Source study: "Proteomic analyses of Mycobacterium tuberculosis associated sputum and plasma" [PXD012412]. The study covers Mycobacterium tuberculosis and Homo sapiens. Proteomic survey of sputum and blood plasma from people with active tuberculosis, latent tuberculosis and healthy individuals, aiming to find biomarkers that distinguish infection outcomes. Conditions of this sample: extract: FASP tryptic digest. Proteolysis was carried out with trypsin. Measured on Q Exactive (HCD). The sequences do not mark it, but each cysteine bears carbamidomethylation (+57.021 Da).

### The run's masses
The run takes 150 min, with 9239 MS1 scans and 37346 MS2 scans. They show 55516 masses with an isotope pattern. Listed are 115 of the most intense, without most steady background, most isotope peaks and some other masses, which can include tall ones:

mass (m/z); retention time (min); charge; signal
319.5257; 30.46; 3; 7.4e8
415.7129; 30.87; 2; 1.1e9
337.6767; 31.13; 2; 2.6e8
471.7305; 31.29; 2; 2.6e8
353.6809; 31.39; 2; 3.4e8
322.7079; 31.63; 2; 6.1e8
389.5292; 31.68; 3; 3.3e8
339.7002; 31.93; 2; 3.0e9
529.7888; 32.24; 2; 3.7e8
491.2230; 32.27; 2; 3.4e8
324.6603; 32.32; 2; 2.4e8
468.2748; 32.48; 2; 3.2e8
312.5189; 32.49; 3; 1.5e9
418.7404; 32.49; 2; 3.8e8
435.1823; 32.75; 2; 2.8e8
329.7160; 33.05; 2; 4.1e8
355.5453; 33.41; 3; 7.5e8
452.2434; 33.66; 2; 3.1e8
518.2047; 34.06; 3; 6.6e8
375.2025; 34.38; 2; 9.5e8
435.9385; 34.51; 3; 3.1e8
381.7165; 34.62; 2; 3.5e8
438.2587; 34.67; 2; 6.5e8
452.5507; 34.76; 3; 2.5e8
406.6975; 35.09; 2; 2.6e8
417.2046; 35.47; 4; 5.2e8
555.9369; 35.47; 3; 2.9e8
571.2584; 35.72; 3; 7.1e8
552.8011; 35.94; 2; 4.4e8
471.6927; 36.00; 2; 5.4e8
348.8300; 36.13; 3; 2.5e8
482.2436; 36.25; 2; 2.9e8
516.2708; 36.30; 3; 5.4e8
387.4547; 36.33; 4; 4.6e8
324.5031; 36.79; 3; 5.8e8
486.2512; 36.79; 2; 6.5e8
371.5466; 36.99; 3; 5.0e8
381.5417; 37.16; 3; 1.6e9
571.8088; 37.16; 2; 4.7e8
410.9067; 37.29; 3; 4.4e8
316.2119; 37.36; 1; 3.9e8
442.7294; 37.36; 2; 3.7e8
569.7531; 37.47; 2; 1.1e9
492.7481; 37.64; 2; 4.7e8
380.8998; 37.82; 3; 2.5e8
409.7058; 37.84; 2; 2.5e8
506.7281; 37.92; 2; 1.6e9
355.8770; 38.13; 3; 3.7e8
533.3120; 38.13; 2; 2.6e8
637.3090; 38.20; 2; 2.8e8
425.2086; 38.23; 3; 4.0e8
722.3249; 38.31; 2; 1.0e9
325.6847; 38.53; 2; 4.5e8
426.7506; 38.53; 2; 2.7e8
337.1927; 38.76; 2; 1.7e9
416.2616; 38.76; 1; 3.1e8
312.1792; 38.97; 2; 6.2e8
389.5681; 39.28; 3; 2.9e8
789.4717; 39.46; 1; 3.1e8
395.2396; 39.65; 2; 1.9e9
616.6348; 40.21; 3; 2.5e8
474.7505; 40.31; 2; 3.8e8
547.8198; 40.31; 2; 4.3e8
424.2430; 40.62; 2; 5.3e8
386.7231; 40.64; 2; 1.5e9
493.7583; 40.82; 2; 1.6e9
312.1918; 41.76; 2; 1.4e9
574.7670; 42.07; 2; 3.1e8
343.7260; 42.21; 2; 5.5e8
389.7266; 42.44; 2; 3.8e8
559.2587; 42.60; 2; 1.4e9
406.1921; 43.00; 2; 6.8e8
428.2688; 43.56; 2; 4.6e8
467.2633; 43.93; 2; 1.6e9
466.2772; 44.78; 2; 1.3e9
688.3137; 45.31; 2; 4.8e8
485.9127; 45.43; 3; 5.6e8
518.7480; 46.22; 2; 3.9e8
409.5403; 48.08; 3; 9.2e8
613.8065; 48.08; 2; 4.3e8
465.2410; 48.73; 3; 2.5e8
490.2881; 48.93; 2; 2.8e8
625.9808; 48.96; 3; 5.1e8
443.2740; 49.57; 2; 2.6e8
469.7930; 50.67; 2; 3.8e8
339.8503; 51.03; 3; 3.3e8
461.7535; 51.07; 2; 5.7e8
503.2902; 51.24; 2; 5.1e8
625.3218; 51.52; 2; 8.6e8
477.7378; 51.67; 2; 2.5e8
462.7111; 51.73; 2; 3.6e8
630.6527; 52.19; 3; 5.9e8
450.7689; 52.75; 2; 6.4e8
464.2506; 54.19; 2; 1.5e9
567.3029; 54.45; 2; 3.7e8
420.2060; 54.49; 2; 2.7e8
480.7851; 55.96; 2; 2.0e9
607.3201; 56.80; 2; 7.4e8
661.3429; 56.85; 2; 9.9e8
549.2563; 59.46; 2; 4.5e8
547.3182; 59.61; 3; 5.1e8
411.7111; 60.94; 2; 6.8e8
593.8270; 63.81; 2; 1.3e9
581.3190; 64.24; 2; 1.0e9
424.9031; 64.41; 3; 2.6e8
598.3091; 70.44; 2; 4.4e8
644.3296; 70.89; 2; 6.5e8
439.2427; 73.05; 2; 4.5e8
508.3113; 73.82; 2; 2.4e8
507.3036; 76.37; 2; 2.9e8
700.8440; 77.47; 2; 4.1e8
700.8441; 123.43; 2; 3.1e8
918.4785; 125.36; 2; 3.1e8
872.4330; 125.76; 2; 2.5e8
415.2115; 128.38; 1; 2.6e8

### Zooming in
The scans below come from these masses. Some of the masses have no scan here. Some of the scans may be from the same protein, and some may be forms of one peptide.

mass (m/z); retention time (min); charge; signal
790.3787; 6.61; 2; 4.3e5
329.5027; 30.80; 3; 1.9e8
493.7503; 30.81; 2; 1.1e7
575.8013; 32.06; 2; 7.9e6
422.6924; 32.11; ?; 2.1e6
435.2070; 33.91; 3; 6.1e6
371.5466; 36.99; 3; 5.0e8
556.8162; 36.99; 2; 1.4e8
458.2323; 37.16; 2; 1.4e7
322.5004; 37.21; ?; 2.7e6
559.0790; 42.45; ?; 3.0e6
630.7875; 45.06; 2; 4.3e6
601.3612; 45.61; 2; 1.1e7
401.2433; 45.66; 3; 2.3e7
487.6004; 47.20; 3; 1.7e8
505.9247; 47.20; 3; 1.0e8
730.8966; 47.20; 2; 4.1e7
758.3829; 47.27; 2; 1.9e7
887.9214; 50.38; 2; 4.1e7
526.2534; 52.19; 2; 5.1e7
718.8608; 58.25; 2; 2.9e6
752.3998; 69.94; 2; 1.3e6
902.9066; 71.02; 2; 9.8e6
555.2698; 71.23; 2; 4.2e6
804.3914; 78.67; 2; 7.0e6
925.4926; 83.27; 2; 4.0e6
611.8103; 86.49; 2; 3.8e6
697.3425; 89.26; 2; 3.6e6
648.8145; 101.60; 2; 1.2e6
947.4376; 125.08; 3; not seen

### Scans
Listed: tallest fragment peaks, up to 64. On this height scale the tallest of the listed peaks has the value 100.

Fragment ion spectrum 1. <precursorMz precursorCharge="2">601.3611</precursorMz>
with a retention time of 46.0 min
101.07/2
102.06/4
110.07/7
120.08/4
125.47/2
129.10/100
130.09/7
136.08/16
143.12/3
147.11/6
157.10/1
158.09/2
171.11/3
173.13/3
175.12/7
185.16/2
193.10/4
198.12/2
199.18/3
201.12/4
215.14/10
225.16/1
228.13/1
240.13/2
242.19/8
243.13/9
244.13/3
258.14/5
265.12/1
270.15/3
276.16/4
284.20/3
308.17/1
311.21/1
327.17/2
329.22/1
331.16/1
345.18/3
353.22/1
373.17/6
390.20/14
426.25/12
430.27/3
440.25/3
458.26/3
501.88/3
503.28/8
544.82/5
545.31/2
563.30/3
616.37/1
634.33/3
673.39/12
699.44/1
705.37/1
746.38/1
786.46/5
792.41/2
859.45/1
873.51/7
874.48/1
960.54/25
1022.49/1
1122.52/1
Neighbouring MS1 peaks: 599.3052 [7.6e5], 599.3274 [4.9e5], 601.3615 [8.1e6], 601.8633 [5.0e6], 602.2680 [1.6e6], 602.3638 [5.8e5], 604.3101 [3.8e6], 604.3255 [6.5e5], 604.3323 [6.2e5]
Peptide call: LKSSIGLINEK
Probability: 0.99
Next best: none close
Source protein: BPI fold-containing family B member 1 (BPIFB1, Q8TDL5)
Marked peaks:
  129.10 y1-H2O+
  960.54 y9+
  390.20 y3+
  673.39 y6+
  242.19 b2+
  503.28 y4+
  130.09 y1-NH3+
  873.51 y8+
  147.11 y1+
  373.17 y3-NH3+
  258.14 y2-H2O+
  544.82 y10++
  786.46 y7+
  102.06 imm(E)
  276.16 y2+
  345.18 internal SSIG
  284.20 internal IGL
  616.37 y5+
  311.21 b3-H2O+
  329.22 b3+
  225.16 b2-NH3+
  699.44 b7+

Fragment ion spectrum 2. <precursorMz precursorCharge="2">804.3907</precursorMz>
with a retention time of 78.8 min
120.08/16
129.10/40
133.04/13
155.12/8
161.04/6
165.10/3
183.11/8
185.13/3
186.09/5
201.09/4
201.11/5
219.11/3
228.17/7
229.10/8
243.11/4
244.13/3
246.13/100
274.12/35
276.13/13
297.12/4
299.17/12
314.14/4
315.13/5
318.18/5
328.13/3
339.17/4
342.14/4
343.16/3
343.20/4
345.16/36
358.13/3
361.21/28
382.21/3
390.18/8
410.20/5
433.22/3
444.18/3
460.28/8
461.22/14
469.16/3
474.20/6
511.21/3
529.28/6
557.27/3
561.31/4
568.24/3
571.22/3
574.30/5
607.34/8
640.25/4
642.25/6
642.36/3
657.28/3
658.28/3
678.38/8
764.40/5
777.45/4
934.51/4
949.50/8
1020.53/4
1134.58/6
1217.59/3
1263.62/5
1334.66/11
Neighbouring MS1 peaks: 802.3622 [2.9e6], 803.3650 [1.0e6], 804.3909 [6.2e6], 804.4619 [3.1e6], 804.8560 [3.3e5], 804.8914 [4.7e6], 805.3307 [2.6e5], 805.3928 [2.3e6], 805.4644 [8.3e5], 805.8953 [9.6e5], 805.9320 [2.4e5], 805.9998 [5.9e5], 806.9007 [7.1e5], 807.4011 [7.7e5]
Peptide call: CLAENAGDVAFVKDV
Probability: 0.99
Next best: none close
Source protein: Lactotransferrin (LTF, P02788)
Marked peaks:
  246.13 a2+
  345.16 b3+
  274.12 b2+
  361.21 y3+
  120.08 imm(F)
  133.04 a1+
  1334.66 y13+
  460.28 y4+
  607.34 y5+
  678.38 y6+
  949.50 y9+
  228.17 internal VK
  1134.58 y11+
  642.25 b6-NH3+
  474.20 b4+
  186.09 internal NA
  1263.62 y12+
  315.13 internal AEN
  318.18 internal VAF
  297.12 internal AEN-H2O
  343.20 y3-H2O+
  1020.53 y10+
  243.11 internal NAG
  777.45 y7+
  201.09 internal AE
  343.16 internal AGDV
  244.13 internal KD
  358.13 internal NAGD
  219.11 internal AF
  571.22 b5-NH3+
  185.13 internal LA

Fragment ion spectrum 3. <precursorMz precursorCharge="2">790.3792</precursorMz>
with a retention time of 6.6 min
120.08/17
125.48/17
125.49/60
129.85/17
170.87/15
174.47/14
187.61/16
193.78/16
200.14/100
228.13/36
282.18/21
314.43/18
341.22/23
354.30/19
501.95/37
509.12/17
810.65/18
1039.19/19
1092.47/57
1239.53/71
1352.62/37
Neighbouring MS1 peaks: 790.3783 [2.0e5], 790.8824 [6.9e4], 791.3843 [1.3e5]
Peptide call: NLLFNDNTECLAR
Probability: 0.90
Next best: none close
Source protein: Lactotransferrin (LTF, P02788)
Marked peaks:
  200.14 a2+
  1239.53 y10+
  1092.47 y9+
  1352.62 y11+
  228.13 b2+
  341.22 b3+
  120.08 imm(F)

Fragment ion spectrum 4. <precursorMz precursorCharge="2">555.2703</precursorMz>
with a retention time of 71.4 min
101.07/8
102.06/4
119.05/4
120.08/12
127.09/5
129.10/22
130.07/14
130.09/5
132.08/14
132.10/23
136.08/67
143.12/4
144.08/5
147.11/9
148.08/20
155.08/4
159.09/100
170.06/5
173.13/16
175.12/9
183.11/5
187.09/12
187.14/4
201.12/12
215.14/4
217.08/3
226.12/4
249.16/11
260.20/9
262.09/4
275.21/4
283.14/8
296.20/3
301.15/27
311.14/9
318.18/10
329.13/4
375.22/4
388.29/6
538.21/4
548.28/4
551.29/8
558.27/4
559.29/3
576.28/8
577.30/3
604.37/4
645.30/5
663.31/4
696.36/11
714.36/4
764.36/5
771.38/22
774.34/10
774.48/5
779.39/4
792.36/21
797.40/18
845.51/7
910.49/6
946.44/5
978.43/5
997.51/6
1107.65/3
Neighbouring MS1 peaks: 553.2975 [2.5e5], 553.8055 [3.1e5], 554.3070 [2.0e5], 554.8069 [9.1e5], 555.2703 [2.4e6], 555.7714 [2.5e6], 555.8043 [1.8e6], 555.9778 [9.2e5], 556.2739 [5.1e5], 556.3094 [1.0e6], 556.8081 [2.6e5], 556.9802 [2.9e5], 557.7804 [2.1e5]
Peptide call: KTCSVSEWI
Probability: 0.98
Next best: none close
Source protein: Beta-microseminoprotein (MSMB, P08118)
Marked peaks:
  159.09 imm(W)
  132.10 y1+
  792.36 b7+
  318.18 y2+
  774.34 b7-H2O+
  576.28 b5+
  764.36 a7+
  978.43 b8+
  645.30 b6-H2O+
  558.27 b5-H2O+
  102.06 imm(E)
  548.28 a5+
  663.31 b6+

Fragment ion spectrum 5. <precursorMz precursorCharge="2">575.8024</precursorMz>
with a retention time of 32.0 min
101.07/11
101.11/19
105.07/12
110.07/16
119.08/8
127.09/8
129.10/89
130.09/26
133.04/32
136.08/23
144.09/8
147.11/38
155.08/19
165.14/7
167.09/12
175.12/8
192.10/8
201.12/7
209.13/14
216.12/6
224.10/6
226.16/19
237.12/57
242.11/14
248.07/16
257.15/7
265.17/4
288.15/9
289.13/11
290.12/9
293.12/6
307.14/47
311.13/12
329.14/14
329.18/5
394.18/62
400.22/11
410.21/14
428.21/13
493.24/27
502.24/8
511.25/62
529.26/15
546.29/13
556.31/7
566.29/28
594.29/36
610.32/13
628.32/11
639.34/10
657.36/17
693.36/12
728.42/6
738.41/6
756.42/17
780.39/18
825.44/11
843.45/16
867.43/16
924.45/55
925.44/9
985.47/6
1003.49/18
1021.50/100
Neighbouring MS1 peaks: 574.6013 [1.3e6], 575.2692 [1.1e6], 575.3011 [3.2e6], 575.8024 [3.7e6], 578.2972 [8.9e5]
Peptide call: KPGAGNSYLDK via the M+1 peak
Probability: 0.50
Next best: none close
Source protein: Voltage-gated potassium channel regulatory subunit KCNG1 (KCNG1, Q9UIX4), if the peptide is right
Marked peaks:
  1021.50 y10+
  129.10 y1-H2O+
  511.25 y10++
  924.45 y9+
  147.11 y1+
  594.29 b7-H2O+
  566.29 prec-H2O++
  493.24 b10-H2O++
  130.09 y1-NH3+
  136.08 imm(Y)
  155.08 internal PG
  101.11 a1+
  226.16 b2+
  1003.49 b10+
  867.43 y8+
  209.13 b2-NH3+
  502.24 b10++
  127.09 internal PG-CO
  985.47 b10-H2O+
  265.17 b3-H2O+

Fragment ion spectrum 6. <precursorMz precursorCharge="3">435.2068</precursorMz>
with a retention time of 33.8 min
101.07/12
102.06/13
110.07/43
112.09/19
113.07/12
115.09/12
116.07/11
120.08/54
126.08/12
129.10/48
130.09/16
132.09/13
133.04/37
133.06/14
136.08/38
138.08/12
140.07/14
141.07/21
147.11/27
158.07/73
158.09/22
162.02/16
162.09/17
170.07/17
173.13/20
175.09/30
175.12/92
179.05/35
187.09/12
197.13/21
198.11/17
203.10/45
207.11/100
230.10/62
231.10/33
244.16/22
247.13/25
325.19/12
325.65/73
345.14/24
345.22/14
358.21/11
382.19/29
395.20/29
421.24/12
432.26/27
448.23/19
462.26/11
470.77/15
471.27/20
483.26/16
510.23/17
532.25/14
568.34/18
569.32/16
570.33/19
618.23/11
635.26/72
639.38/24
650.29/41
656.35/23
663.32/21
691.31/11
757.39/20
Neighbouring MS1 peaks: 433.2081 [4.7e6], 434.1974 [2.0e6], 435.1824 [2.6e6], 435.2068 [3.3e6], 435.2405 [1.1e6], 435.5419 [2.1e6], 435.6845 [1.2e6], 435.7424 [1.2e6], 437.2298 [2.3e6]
Peptide call: LSDCATSHGSLR
Probability: 0.90
Next best: none close
Source protein: BPI fold-containing family B member 1 (BPIFB1, Q8TDL5)
Marked peaks:
  175.12 y1+
  110.07 imm(H)
  133.04 imm(C(cam))
  432.26 y4+
  656.35 y6+
  158.09 y1-NH3+
  757.39 y7+
  173.13 a2+
  112.09 imm(R-NH3)
  569.32 y5+
  358.21 y3-NH3+

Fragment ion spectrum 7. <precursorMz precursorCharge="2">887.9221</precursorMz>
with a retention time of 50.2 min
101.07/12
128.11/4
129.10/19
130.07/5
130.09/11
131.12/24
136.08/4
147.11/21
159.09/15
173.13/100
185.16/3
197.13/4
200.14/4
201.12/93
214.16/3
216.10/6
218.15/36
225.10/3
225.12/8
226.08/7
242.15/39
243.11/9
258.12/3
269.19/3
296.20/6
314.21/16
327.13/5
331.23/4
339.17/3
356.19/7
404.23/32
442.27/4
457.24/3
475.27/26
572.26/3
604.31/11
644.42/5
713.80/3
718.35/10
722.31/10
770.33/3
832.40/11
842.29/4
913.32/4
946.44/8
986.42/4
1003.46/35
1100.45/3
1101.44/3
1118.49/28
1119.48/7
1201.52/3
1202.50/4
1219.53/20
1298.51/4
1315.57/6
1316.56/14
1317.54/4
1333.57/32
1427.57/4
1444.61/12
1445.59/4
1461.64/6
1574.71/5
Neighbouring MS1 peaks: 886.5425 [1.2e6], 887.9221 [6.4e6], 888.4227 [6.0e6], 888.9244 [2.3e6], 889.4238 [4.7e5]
Peptide call: TVLQNTDGNNNEAWAK
Probability: 0.70
Next best: TVIQNTDGNNNEAWAK - 0.30
Source protein: Lactotransferrin (LTF, P02788)
Marked peaks (first sequence):
  173.13 a2+
  201.12 b2+
  242.15 internal LQ
  218.15 y2+
  1003.46 y9+
  1333.57 y12+
  404.23 y3+
  1118.49 y10+
  475.27 y4+
  147.11 y1+
  1219.53 y11+
  129.10 y1-H2O+
  314.21 b3+
  159.09 imm(W)
  101.07 imm(Q)
  1444.61 y13-NH3+
  130.09 y1-NH3+
  604.31 y5+
  832.40 y7+
  722.31 y13-H2O++
  718.35 y6+
  243.11 internal QN
  946.44 y8+
  356.19 internal LQN
  1315.57 y12-H2O+
  296.20 b3-H2O+
  216.10 internal NT
  1461.64 y13+
  1574.71 y14+
  986.42 y9-NH3+
  442.27 b4+
  1202.50 y11-NH3+
  200.14 y2-H2O+
  1201.52 y11-H2O+
  214.16 internal LQ-CO
  457.24 internal LQNT
  258.12 internal AW

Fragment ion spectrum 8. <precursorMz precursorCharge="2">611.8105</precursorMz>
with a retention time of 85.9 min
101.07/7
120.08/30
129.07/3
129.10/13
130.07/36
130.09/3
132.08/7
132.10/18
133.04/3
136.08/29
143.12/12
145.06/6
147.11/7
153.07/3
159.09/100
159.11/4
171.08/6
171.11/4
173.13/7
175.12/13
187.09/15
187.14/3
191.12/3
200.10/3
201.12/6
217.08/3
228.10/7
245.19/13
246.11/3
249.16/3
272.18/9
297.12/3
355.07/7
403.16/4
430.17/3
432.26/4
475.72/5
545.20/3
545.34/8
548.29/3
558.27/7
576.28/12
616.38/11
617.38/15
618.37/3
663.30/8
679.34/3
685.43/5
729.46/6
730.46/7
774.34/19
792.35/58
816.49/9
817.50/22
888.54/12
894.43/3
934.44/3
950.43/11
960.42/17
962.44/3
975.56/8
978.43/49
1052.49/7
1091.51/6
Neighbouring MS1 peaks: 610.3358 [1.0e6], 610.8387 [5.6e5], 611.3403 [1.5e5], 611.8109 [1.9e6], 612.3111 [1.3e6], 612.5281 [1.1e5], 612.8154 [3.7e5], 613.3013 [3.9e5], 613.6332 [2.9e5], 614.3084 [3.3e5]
Relative to scan 4, this peptide measures about 113.08 Da heavier. Recurring here: scan 4's b5+, b7+, b8+ and y1+.
Peptide call: KTCSVSEWII
Probability: 0.99
Next best: none close
Source protein: Beta-microseminoprotein (MSMB, P08118)
Marked peaks:
  159.09 imm(W)
  792.35 b7+
  978.43 b8+
  774.34 b7-H2O+
  132.10 y1+
  960.42 b8-H2O+
  245.19 y2+
  576.28 b5+
  950.43 a8+
  558.27 b5-H2O+
  1091.51 b9+
  403.16 internal SEW
  133.04 imm(C(cam))
  217.08 internal SE
Further peaks fit a co-eluting peptide: SGTSASLAISGLR, charge 2, m/z 610.34; its peaks: b2+ 145.06, y1+ 175.12, b3+ 246.11, y4+ 432.26, y5+ 545.34, y6+ 616.38, y7+ 729.46, y8+ 816.49

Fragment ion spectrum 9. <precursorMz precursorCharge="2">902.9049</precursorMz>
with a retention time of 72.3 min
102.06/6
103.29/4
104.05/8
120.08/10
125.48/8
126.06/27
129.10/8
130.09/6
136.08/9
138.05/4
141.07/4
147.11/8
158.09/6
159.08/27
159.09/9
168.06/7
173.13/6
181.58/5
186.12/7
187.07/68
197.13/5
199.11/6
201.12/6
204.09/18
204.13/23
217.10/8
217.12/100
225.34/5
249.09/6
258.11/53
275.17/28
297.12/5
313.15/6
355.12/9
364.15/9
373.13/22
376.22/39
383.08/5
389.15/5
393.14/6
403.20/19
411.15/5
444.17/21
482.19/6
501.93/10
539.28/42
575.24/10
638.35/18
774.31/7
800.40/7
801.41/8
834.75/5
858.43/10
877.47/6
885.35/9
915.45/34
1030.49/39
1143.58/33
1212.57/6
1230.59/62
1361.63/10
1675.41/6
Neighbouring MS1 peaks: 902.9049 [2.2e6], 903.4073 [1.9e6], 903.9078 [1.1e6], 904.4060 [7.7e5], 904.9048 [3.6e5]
Peptide call: GEADAMSLDGGYVYTAGK
Probability: 0.99
Next best: none close
Source protein: Lactotransferrin (LTF, P02788)
Marked peaks:
  187.07 b2+
  1230.59 y12+
  258.11 b3+
  539.28 y5+
  1030.49 y10+
  376.22 y4+
  915.45 y9+
  1143.58 y11+
  275.17 y3+
  159.08 a2+
  204.13 y2+
  373.13 b4+
  444.17 b5+
  403.20 internal AMSL
  638.35 y6+
  858.43 y8+
  1361.63 y13+
  136.08 imm(Y)
  355.12 b4-H2O+
  801.41 y7+
  147.11 y1+
  129.10 y1-H2O+
  104.05 imm(M)
  186.12 y2-H2O+
  130.09 y1-NH3+
  173.13 internal SL-CO
  1212.57 y12-H2O+
  393.14 internal DGGY
  201.12 internal SL
  102.06 imm(E)
  389.15 internal ADAM

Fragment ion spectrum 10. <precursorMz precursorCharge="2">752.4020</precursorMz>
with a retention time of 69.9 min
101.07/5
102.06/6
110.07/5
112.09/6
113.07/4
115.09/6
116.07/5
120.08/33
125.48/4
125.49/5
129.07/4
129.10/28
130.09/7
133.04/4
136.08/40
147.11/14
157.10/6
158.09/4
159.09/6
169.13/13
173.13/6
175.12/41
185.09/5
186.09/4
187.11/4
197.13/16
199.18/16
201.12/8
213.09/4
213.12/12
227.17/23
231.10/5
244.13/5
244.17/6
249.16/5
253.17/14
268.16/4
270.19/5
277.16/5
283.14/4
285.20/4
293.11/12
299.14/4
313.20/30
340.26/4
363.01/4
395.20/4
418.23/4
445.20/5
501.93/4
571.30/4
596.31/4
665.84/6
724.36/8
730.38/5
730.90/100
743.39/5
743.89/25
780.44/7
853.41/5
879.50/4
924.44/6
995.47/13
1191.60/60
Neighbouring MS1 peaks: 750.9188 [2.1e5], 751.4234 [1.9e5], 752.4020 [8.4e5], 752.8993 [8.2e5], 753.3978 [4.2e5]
Peptide call: (+43.01)-LRPVAAEVYGTER
Probability: 0.85
Next best: none close
Source protein: Lactotransferrin (LTF, P02788)
Marked peaks:
  1191.60 y11+
  175.12 y1+
  136.08 imm(Y)
  313.20 b2+
  129.10 a1+
  743.89 prec-NH3++
  197.13 internal PV
  169.13 internal PV-CO
  995.47 y9+
  724.36 y6+
  780.44 b7+
  924.44 y8+
  665.84 y12-NH3++
  157.10 b1+
  112.09 imm(R-NH3)
  102.06 imm(E)
  853.41 y7+
  743.39 prec-H2O++
  445.20 y4-NH3+
  231.10 internal TE
  879.50 b8+
  158.09 y1-NH3+
  596.31 y11++
  285.20 a2+
  213.09 internal TE-H2O

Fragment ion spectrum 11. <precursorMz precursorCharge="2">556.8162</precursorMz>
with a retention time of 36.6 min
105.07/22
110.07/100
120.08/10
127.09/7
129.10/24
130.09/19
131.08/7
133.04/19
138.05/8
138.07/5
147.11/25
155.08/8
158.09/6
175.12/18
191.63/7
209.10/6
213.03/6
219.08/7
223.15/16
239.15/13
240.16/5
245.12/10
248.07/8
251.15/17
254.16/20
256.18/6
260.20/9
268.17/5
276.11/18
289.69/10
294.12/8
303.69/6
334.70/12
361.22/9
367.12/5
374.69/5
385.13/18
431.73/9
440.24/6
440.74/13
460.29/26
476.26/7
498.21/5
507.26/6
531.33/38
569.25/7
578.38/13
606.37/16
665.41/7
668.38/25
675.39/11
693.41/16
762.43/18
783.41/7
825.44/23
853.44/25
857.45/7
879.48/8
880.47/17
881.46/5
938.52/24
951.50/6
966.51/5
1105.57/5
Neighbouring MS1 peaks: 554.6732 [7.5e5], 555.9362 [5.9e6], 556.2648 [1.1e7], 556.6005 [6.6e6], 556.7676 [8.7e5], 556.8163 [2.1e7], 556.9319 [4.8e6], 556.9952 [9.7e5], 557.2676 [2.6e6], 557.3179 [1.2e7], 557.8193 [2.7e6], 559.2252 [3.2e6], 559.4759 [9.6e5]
Peptide call: VRGPPVSCIK
Probability: 0.99
Next best: none close
Source protein: Lactotransferrin (LTF, P02788)
Marked peaks:
  853.44 b8+
  147.11 y1+
  129.10 y1-H2O+
  938.52 a9+
  825.44 a8+
  254.16 b5++
  133.04 imm(C(cam))
  130.09 y1-NH3+
  693.41 b7+
  606.37 b6+
  578.38 a6+
  239.15 b2-NH3+
  675.39 b7-H2O+
  260.20 y2+
  783.41 y7-NH3+
  857.45 y8+
  665.41 a7+
  507.26 y4+
  303.69 b6++
  256.18 b2+
  966.51 b9+

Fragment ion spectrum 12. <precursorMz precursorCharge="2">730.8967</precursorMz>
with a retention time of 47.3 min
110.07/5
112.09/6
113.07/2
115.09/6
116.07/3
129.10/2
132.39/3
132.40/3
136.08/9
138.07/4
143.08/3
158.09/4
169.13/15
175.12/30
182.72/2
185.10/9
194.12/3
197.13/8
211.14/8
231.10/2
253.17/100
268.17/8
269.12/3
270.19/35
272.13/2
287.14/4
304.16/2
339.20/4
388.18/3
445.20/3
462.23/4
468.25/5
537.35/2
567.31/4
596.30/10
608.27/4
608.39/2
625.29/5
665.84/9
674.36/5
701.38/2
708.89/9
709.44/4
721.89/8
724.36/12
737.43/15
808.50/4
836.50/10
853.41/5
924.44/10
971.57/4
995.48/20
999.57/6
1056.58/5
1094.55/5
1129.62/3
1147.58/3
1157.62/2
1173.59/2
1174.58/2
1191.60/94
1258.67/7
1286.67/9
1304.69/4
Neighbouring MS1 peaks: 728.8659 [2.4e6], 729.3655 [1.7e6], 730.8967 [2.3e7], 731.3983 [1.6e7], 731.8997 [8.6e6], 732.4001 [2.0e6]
Compared with scan 10, this peptide measures about 43.01 Da lighter. The peaks in common include scan 10's y1+, y6+, y7+, y8+, y9+, y11+ and y11++. Shifted by that mass: that scan's b2+ to 270.19, b7+ to 737.43, b8+ to 836.50.
Peptide call: LRPVAAEVYGTER
Probability: 0.99
Next best: none close
Source protein: Lactotransferrin (LTF, P02788)
Marked peaks:
  253.17 b2-NH3+
  1191.60 y11+
  270.19 b2+
  175.12 y1+
  995.48 y9+
  169.13 internal PV-CO
  737.43 b7+
  724.36 y6+
  924.44 y8+
  836.50 b8+
  596.30 y11++
  665.84 y12-NH3++
  1286.67 b12+
  136.08 imm(Y)
  197.13 internal PV
  268.17 internal PVA
  721.89 prec-H2O++
  1258.67 a12+
  112.09 imm(R-NH3)
  115.09 internal AA-CO
  999.57 b9+
  468.25 internal PVAAE
  1056.58 b10+
  625.29 y5+
  853.41 y7+
  674.36 y12++
  1094.55 y10+
  287.14 y2-NH3+
  808.50 a8+
  971.57 a9+
  158.09 y1-NH3+
  567.31 internal PVAAEV
  462.23 y4+
  339.20 internal PVAA
  608.27 y5-NH3+
  445.20 y4-NH3+
  388.18 y3-NH3+
  143.08 internal AA
  608.39 b6+
  231.10 internal TE
  537.35 b5+
  1174.58 y11-NH3+
  1173.59 y11-H2O+
  272.13 internal AAE
  1157.62 b11+
  304.16 y2+

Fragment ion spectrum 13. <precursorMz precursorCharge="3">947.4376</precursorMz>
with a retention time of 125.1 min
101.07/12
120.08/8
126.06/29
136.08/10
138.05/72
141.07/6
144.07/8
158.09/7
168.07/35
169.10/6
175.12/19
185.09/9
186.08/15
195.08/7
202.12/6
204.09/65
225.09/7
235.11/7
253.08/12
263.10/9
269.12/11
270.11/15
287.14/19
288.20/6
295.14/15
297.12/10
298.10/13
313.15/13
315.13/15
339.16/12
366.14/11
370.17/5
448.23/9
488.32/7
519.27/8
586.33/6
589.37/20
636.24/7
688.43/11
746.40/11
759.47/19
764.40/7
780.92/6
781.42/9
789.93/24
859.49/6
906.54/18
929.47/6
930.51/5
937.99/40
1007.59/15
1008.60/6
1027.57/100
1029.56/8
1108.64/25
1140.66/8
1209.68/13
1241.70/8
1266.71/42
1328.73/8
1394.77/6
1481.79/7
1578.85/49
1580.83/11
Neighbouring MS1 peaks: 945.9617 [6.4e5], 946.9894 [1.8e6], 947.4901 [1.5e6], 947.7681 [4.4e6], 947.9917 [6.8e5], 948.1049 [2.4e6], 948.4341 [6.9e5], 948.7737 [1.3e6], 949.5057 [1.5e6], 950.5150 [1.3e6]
Peptide call: unknown

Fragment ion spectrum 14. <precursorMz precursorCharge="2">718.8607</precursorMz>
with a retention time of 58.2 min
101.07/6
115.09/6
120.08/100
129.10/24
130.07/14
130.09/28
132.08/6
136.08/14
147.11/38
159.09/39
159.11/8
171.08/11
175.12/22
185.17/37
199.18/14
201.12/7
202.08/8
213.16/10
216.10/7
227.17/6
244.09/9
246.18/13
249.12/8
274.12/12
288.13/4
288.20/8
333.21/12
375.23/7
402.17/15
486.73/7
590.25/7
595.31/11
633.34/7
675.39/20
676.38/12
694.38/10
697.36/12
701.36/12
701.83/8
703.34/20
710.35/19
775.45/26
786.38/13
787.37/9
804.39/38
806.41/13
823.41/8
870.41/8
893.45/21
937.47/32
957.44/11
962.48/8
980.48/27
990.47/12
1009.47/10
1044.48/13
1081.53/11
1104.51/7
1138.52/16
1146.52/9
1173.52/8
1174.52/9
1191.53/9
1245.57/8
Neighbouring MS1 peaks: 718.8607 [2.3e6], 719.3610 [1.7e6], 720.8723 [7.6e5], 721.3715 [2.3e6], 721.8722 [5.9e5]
Peptide call: (+43.01)-RSDTSLTWNSVK
Probability: 0.80
Next best: none close
Source protein: Lactotransferrin (LTF, P02788), if the peptide is right
Marked peaks:
  159.09 imm(W)
  804.39 b7+
  147.11 y1+
  130.09 y1-NH3+
  129.10 y1-H2O+
  703.34 b6+
  710.35 prec-NH3++
  402.17 b3+
  246.18 y2+
  786.38 b7-H2O+
  990.47 b8+
  333.21 y3+
  1191.53 b10+
  1174.52 b10-NH3+
  1173.52 b10-H2O+
  1104.51 b9+
  633.34 y5+
  590.25 b5+
  486.73 b8-H2O++

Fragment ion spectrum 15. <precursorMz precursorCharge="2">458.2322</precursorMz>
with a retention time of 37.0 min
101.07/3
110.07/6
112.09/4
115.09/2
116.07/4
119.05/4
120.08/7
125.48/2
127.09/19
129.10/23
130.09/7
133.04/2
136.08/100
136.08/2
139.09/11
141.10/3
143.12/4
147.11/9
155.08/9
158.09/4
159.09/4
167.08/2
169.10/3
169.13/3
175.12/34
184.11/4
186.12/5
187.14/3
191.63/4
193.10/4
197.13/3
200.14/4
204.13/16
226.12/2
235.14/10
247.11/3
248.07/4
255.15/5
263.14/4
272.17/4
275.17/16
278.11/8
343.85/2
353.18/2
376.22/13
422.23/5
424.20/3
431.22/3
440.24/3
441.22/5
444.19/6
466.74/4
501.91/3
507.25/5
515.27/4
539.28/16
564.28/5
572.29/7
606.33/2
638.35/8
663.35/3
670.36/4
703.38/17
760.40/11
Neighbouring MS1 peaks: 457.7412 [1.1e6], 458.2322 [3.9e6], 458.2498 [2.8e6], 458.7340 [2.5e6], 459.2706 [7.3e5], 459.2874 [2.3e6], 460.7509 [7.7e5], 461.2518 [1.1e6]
Against scan 9, the neutral mass is about 889.35 Da lighter. Recurring here: scan 9's y1+, y2+, y3+, y4+, y5+ and y6+.
Peptide call: GGYVYTAGK
Probability: 0.99
Next best: none close
Source protein: Lactotransferrin (LTF, P02788)
Marked peaks:
  136.08 imm(Y)
  129.10 y1-H2O+
  204.13 y2+
  539.28 y5+
  275.17 y3+
  376.22 y4+
  147.11 y1+
  638.35 y6+
  278.11 b3+
  130.09 y1-NH3+
  186.12 y2-H2O+

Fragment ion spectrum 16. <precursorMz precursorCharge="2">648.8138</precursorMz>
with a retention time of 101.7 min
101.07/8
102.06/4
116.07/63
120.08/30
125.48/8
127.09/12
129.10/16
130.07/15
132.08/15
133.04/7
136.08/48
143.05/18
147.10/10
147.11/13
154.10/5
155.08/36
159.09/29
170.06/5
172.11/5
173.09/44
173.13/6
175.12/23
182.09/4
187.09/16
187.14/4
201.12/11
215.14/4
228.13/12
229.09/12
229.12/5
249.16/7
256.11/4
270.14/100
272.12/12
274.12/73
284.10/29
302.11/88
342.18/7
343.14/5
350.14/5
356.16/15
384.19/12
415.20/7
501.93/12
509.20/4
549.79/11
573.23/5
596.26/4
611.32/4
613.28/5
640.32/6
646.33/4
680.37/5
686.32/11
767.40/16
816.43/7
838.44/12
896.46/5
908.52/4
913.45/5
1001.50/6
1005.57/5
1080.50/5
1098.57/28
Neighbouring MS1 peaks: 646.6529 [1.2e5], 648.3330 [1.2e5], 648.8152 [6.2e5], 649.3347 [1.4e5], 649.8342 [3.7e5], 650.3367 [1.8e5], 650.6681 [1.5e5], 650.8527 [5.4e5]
Peptide call: DWIDGVLNNPGP
Probability: 0.99
Next best: none close
Source protein: Azurocidin (AZU1, P20160)
Marked peaks:
  270.14 y3+
  302.11 b2+
  274.12 a2+
  116.07 y1+
  173.09 y2+
  155.08 y2-H2O+
  284.10 b2-H2O+
  159.09 imm(W)
  767.40 y8+
  228.13 internal LN
  384.19 y4+
  272.12 internal DGV
  229.09 internal NN
  686.32 b6+
  201.12 internal ID-CO
  415.20 b3+
  342.18 internal LNN
  913.45 b8+
  229.12 internal ID
  611.32 y6+

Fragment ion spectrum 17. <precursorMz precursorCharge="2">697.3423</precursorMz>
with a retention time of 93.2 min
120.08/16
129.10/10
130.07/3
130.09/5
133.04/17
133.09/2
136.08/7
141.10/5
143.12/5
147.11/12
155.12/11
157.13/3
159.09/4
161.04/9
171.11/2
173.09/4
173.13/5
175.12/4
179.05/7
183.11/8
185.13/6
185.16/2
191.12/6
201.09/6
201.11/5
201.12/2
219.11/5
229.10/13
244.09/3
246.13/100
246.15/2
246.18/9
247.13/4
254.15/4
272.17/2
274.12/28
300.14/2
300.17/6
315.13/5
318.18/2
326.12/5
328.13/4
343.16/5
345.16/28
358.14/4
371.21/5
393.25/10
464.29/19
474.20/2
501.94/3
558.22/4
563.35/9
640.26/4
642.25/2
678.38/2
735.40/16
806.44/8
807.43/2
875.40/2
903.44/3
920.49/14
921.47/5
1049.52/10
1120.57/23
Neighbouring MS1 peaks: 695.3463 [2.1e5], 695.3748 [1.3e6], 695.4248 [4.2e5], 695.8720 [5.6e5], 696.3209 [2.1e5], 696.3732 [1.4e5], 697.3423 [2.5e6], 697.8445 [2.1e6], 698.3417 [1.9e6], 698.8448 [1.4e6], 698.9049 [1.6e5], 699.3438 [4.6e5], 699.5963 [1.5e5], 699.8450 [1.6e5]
Against scan 2, this peptide measures about 214.10 Da lighter. The peaks in common include that scan's b2+, b3+ and b4+. Moved by the same mass: scan 2's y3+ to 147.11 (y1+ here), y4+ to 246.18 (y2+ here), y5+ to 393.25 (y3+ here), y6+ to 464.29 (y4+ here), y7+ to 563.35 (y5+ here).
Peptide call: CLAENAGDVAFVK
Probability: 0.99
Next best: none close
Source protein: Lactotransferrin (LTF, P02788)
Marked peaks:
  246.13 a2+
  345.16 b3+
  274.12 b2+
  1120.57 y11+
  464.29 y4+
  133.04 a1+
  120.08 imm(F)
  735.40 y7+
  920.49 y9+
  147.11 y1+
  393.25 y3+
  129.10 y1-H2O+
  1049.52 y10+
  246.18 y2+
  563.35 y5+
  806.44 y8+
  185.13 internal LA
  191.12 internal AF-CO
  201.09 internal AE
  130.09 y1-NH3+
  219.11 internal AF
  315.13 internal AEN
  343.16 internal AGDV
  143.12 internal VA-CO
  358.14 internal NAGD
  173.09 internal AE-CO
  244.09 internal EN
  157.13 internal LA-CO
  171.11 internal VA
  474.20 b4+
  318.18 internal VAF
  642.25 b6-NH3+
  678.38 y6+

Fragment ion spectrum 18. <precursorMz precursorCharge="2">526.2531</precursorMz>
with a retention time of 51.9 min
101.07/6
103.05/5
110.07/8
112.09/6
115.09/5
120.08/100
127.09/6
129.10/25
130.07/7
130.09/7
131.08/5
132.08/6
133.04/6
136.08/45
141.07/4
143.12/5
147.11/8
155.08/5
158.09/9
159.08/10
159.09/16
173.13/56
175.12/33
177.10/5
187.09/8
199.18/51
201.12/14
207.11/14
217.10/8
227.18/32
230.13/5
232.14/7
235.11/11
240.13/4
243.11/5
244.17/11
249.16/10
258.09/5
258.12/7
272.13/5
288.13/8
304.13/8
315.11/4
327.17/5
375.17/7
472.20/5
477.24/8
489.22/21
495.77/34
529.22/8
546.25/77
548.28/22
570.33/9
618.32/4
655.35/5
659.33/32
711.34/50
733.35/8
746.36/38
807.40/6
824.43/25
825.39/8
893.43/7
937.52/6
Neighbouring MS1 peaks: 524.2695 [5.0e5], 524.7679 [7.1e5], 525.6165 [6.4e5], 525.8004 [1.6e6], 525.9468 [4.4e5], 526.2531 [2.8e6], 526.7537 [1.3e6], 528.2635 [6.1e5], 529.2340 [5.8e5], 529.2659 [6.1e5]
Peptide call: ASFSLGPCGR
Probability: 0.99
Next best: none close
Source protein: Azurocidin (AZU1, P20160)
Marked peaks:
  120.08 imm(F)
  546.25 y5+
  746.36 y7+
  175.12 y1+
  659.33 y6+
  489.22 y4+
  159.08 b2+
  158.09 y1-NH3+
  529.22 y5-NH3+
  288.13 b3-H2O+
  893.43 y8+
  232.14 y2+
  375.17 b4-H2O+
  133.04 imm(C(cam))
  112.09 imm(R-NH3)
  131.08 a2+
  472.20 y4-NH3+
  141.07 b2-H2O+
  315.11 internal GPC

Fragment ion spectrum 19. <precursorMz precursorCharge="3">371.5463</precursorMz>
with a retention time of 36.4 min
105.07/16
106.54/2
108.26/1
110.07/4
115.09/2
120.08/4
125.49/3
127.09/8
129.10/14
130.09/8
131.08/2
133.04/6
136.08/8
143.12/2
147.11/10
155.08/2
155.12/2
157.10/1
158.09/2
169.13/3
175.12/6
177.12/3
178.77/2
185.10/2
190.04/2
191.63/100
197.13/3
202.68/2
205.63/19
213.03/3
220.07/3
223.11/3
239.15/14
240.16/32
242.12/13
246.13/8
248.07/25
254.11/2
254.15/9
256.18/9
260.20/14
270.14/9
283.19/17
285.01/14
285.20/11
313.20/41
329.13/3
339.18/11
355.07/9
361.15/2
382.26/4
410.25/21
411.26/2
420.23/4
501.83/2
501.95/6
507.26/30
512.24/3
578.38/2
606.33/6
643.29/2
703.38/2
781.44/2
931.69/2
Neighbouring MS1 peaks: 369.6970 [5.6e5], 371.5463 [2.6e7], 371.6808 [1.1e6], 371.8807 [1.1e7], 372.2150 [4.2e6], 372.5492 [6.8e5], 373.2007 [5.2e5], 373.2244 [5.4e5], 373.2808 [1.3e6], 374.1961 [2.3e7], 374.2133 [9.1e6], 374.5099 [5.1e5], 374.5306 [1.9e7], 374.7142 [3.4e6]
Same neutral mass as scan 11, in a different charge state and at about the same time. Shared peaks include that scan's b2+, b5++, y1+, y2+ and y4+.
Peptide call: VRGPPVSCIK
Probability: 0.99
Next best: none close
Source protein: Lactotransferrin (LTF, P02788)
Marked peaks:
  313.20 b3+
  507.26 y4+
  410.25 b4+
  205.63 b4++
  129.10 y1-H2O+
  260.20 y2+
  239.15 b2-NH3+
  285.20 a3+
  147.11 y1+
  256.18 b2+
  254.15 b5++
  130.09 y1-NH3+
  606.33 y5+
  133.04 imm(C(cam))
  120.08 b2-NH3++
  382.26 a4+
  420.23 y3+
  361.15 internal SCI
  703.38 y6+
  157.10 b3++

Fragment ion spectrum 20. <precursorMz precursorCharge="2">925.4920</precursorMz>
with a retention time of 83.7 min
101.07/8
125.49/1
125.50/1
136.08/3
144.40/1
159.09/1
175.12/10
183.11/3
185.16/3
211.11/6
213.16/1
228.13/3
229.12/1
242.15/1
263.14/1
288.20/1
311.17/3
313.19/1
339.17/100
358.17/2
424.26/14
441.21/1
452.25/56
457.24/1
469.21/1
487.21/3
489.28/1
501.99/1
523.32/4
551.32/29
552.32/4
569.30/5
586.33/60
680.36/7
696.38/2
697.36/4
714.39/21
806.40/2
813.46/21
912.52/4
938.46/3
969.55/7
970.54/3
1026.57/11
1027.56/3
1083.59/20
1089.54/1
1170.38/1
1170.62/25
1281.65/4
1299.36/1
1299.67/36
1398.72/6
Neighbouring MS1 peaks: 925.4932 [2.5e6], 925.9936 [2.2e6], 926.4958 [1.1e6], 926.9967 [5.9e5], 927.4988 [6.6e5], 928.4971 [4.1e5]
Peptide call: GGIGLPGQSGSEGPVGPAGKK
Probability: 0.60
Next best: none close
Source protein: Collagen alpha-3(V) chain (COL5A3, P25940), if the peptide is right
Marked peaks:
  1170.62 y13+
  1083.59 y12+
  1026.57 y11+
  101.07 imm(Q)
  680.36 b8+
  1281.65 y14-NH3+
  552.32 b7+
  228.13 b3+
  806.40 b10-H2O+

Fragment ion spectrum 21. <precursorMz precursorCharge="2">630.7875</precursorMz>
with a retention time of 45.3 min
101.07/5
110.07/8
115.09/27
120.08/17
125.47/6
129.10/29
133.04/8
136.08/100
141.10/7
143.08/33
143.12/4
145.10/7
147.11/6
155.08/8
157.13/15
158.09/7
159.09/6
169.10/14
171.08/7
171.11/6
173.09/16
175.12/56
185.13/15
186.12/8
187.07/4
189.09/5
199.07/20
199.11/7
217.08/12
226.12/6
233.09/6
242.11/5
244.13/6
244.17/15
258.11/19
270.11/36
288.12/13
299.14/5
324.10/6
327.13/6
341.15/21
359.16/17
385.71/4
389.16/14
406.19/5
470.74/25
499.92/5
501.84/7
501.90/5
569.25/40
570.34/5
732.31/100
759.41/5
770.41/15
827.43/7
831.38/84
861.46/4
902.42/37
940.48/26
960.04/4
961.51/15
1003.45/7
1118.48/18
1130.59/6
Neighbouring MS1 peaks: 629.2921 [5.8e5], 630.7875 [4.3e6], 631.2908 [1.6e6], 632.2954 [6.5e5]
Peptide call: AEGTAVYYCAR
Probability: 0.99
Next best: none close
Source protein: Probable non-functional immunoglobulin heavy variable 3-38 (IGHV3-38, A0A0C4DH36)
Marked peaks:
  732.31 y5+
  136.08 imm(Y)
  831.38 y6+
  175.12 y1+
  569.25 y4+
  902.42 y7+
  270.11 internal EGT-H2O
  341.15 b4-H2O+
  258.11 b3+
  359.16 b4+
  173.09 a2+
  389.16 y3-NH3+
  288.12 internal EGT
  133.04 imm(C(cam))
  158.09 y1-NH3+
  171.11 internal AV
  327.13 internal YY
  324.10 internal YC
  406.19 y3+
  299.14 internal YY-CO
  187.07 internal EG
  143.12 internal AV-CO

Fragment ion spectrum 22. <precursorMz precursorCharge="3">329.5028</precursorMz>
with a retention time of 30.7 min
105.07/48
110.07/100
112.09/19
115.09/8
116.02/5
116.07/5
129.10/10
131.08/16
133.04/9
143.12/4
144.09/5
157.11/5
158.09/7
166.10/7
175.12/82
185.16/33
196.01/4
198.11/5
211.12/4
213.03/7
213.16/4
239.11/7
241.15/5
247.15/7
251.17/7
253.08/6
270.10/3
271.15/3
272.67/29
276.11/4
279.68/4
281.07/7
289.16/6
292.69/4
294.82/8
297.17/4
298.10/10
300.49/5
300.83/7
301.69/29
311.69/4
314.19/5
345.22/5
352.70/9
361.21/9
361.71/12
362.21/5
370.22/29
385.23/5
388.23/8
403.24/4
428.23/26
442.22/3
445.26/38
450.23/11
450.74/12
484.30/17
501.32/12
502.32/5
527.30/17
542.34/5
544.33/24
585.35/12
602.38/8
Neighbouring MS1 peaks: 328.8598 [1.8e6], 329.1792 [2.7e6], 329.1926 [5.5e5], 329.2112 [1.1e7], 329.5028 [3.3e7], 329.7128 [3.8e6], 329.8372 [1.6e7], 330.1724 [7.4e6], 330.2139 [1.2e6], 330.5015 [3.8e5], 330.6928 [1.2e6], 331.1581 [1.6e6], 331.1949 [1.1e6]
Peptide call: SCHTGLRR
Probability: 0.99
Next best: none close
Source protein: Lactotransferrin (LTF, P02788)
Marked peaks:
  110.07 imm(H)
  175.12 y1+
  301.69 y5++
  370.22 y6++
  112.09 imm(R-NH3)
  484.30 y4-NH3+
  585.35 y5-NH3+
  450.74 y7++ iso1
  450.23 y7++
  298.10 internal CH
  133.04 imm(C(cam))
  361.21 y6-H2O++
  602.38 y5+
  239.11 internal HT
  251.17 y4++
  158.09 y1-NH3+
  247.15 y6+++
  300.49 y7+++
  157.11 y1-H2O+
  314.19 y2-NH3+
  211.12 internal HT-CO
  292.69 y5-H2O++
  270.10 internal CH-CO

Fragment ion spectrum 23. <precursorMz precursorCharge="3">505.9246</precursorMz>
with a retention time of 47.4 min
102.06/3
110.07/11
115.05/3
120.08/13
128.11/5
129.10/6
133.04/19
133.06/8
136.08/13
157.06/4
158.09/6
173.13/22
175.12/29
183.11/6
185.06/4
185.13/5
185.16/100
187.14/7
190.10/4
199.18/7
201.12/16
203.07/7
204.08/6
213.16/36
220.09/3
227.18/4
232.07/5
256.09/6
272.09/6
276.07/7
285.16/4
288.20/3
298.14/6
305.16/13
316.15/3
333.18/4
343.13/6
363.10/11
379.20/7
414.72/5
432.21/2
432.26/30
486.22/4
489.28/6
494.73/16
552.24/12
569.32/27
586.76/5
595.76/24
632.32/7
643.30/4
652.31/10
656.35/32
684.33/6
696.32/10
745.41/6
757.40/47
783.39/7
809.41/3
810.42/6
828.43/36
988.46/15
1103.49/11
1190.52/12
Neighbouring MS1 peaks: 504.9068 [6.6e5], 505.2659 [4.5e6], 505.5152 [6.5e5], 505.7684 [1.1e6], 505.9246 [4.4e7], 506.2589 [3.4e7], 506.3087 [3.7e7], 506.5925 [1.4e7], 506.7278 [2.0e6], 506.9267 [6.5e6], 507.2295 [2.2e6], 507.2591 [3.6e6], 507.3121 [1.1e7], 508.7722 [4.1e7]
Relative to scan 6, this peptide measures about 212.15 Da heavier. The peaks in common include that scan's y1+, y4+, y5+, y6+ and y7+.
Peptide call: LVLSDCATSHGSLR
Probability: 0.99
Next best: none close
Source protein: BPI fold-containing family B member 1 (BPIFB1, Q8TDL5)
Marked peaks:
  185.16 a2+
  757.40 y7+
  213.16 b2+
  828.43 y8+
  656.35 y6+
  432.26 y4+
  175.12 y1+
  569.32 y5+
  595.76 y11++
  173.13 internal LS-CO
  133.04 imm(C(cam))
  201.12 internal LS
  494.73 y9++
  988.46 y9+
  1190.52 y11+
  363.10 internal SDC
  110.07 imm(H)
  1103.49 y10+
  652.31 y12++
  276.07 internal DC
  203.07 internal SD
  379.20 y7++
  204.08 internal CA-CO
  810.42 y8-H2O+
  183.11 internal LS-H2O
  158.09 y1-NH3+
  298.14 internal LSD-H2O
  586.76 y11-H2O++
  232.07 internal CA
  414.72 y8++
  486.22 y9-NH3++
  285.16 y5++
  185.06 internal SD-H2O
  643.30 y12-H2O++
  288.20 y2+
  316.15 internal LSD

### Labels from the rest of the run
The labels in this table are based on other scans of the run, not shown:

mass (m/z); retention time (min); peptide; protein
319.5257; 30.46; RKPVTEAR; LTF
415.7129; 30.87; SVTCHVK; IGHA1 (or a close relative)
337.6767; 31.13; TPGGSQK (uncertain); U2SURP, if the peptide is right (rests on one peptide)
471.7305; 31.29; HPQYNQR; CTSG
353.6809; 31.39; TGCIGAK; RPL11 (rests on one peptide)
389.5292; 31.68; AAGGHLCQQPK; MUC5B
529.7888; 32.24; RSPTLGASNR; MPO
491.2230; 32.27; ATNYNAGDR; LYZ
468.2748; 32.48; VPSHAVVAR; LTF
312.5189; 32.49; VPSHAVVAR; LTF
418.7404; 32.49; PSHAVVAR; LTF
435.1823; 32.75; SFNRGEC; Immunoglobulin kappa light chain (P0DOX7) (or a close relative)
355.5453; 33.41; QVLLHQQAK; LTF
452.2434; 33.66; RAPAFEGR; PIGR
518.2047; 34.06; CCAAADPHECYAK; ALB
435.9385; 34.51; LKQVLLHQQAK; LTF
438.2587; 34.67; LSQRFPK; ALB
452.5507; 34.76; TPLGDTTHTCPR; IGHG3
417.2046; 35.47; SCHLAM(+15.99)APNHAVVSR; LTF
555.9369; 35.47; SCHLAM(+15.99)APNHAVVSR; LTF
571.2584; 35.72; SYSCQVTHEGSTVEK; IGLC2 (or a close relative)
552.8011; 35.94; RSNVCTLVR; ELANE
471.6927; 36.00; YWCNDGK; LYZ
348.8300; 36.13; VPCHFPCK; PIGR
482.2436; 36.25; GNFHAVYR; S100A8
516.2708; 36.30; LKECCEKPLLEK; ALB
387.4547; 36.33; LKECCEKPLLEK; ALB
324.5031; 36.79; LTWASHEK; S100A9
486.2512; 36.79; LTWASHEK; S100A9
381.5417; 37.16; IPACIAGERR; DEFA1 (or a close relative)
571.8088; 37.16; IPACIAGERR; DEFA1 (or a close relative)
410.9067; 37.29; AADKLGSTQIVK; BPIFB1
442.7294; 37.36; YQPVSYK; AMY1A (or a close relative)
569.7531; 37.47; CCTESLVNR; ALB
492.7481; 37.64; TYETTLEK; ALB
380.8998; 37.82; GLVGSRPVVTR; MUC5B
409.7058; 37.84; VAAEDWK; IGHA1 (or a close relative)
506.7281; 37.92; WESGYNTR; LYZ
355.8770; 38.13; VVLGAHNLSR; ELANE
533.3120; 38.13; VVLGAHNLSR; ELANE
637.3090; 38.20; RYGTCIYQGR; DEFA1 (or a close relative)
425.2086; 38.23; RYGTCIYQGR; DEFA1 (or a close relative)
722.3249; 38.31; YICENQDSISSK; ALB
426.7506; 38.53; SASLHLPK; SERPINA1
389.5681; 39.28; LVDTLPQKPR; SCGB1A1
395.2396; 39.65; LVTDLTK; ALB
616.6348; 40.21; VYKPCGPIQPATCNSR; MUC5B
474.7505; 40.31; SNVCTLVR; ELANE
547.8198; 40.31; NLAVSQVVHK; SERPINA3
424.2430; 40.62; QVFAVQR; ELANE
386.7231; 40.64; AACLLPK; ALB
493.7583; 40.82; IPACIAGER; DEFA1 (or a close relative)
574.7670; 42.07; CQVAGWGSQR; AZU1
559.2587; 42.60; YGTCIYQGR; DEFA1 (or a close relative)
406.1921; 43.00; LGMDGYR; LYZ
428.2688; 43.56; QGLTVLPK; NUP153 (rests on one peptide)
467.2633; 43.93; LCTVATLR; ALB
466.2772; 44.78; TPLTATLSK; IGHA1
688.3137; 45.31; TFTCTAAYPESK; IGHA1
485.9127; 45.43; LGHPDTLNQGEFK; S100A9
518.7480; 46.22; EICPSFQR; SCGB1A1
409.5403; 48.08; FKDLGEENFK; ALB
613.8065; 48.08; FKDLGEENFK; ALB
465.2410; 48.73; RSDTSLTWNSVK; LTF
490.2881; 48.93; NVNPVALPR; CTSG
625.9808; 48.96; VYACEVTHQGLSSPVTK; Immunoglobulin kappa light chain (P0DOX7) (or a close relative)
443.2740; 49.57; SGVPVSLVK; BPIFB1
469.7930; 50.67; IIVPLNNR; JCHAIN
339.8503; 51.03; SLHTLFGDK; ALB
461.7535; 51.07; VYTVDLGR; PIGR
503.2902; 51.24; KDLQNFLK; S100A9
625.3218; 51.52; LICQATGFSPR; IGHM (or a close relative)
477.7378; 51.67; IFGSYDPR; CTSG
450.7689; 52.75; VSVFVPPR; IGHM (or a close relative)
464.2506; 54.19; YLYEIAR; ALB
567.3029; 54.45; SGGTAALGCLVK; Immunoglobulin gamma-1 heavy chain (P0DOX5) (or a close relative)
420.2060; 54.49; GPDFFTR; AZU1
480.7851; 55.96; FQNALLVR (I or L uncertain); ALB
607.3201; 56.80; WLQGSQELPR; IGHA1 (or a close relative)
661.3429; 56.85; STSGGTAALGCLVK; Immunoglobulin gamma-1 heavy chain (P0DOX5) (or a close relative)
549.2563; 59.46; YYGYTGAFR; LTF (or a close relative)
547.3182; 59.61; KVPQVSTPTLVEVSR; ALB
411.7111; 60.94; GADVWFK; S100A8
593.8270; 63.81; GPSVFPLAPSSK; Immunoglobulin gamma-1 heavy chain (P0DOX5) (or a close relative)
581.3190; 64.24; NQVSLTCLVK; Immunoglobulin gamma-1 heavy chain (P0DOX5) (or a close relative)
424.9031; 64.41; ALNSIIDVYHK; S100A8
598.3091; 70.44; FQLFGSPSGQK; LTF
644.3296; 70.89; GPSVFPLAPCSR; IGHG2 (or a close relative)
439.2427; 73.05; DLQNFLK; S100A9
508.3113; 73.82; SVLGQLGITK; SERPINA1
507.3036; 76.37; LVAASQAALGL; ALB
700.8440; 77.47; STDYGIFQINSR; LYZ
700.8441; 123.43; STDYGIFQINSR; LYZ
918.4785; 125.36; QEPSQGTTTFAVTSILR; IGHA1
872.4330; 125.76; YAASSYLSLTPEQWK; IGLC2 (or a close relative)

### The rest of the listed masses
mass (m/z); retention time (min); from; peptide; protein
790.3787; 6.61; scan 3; NLLFNDNTECLAR; LTF
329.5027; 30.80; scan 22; SCHTGLRR; LTF
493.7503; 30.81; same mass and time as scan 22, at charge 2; SCHTGLRR; LTF
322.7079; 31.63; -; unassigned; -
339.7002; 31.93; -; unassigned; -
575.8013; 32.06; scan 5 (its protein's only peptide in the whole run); KPGAGNSYLDK via the M+1 peak (uncertain); KCNG1, if the peptide is right (rests on one peptide)
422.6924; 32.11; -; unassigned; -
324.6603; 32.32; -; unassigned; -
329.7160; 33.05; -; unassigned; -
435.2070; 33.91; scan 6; LSDCATSHGSLR; BPIFB1
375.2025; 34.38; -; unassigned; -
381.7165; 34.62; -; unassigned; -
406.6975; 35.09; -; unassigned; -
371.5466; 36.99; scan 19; VRGPPVSCIK; LTF
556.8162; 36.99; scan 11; VRGPPVSCIK; LTF
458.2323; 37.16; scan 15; GGYVYTAGK; LTF
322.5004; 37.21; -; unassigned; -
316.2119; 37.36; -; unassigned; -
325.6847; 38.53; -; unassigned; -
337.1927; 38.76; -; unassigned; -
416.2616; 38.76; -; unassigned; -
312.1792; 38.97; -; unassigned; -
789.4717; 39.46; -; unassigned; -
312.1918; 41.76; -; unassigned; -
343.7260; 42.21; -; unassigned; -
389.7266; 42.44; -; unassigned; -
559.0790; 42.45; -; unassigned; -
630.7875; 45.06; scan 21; AEGTAVYYCAR; IGHV3-38
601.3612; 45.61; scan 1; LKSSIGLINEK; BPIFB1
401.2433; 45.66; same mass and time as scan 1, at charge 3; LKSSIGLINEK; BPIFB1
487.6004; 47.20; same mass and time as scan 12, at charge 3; LRPVAAEVYGTER; LTF
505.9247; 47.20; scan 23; LVLSDCATSHGSLR; BPIFB1
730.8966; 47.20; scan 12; LRPVAAEVYGTER; LTF
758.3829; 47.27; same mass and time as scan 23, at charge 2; LVLSDCATSHGSLR; BPIFB1
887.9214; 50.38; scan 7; TVLQNTDGNNNEAWAK (I or L uncertain); LTF
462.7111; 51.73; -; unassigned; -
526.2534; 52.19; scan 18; ASFSLGPCGR; AZU1
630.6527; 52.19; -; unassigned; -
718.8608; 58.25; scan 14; (+43.01)-RSDTSLTWNSVK (uncertain); LTF, if the peptide is right
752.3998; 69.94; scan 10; (+43.01)-LRPVAAEVYGTER; LTF
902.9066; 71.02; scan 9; GEADAMSLDGGYVYTAGK; LTF
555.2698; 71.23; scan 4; KTCSVSEWI; MSMB
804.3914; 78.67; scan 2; CLAENAGDVAFVKDV; LTF
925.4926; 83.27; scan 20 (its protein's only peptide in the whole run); GGIGLPGQSGSEGPVGPAGKK (uncertain); COL5A3, if the peptide is right (rests on one peptide)
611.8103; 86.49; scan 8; KTCSVSEWII; MSMB
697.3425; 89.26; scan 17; CLAENAGDVAFVK; LTF
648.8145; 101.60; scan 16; DWIDGVLNNPGP; AZU1
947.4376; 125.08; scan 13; unassigned; -
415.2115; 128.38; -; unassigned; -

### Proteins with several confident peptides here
- Scans 1, 6 and 23: 3 peptides of BPI fold-containing family B member 1 (BPIFB1, Q8TDL5). These scans cover residues 153-166 and 317-327 of its 484 residues.
- Scans 2, 3, 7, 9, 10, 11, 12, 15, 17, 19 and 22: 9 peptides of Lactotransferrin (LTF, P02788). These scans cover residues 48-57, 93-105, 133-140, 406-423, 553-583 and 659-671 of its 710 residues. Scan 14 may belong here too.
- Scans 4 and 8: 2 peptides of Beta-microseminoprotein (MSMB, P08118). These scans cover residues 105-114 of its 114 residues.
- Scans 16 and 18: 2 peptides of Azurocidin (AZU1, P20160). These scans cover residues 215-224 and 237-248 of its 251 residues.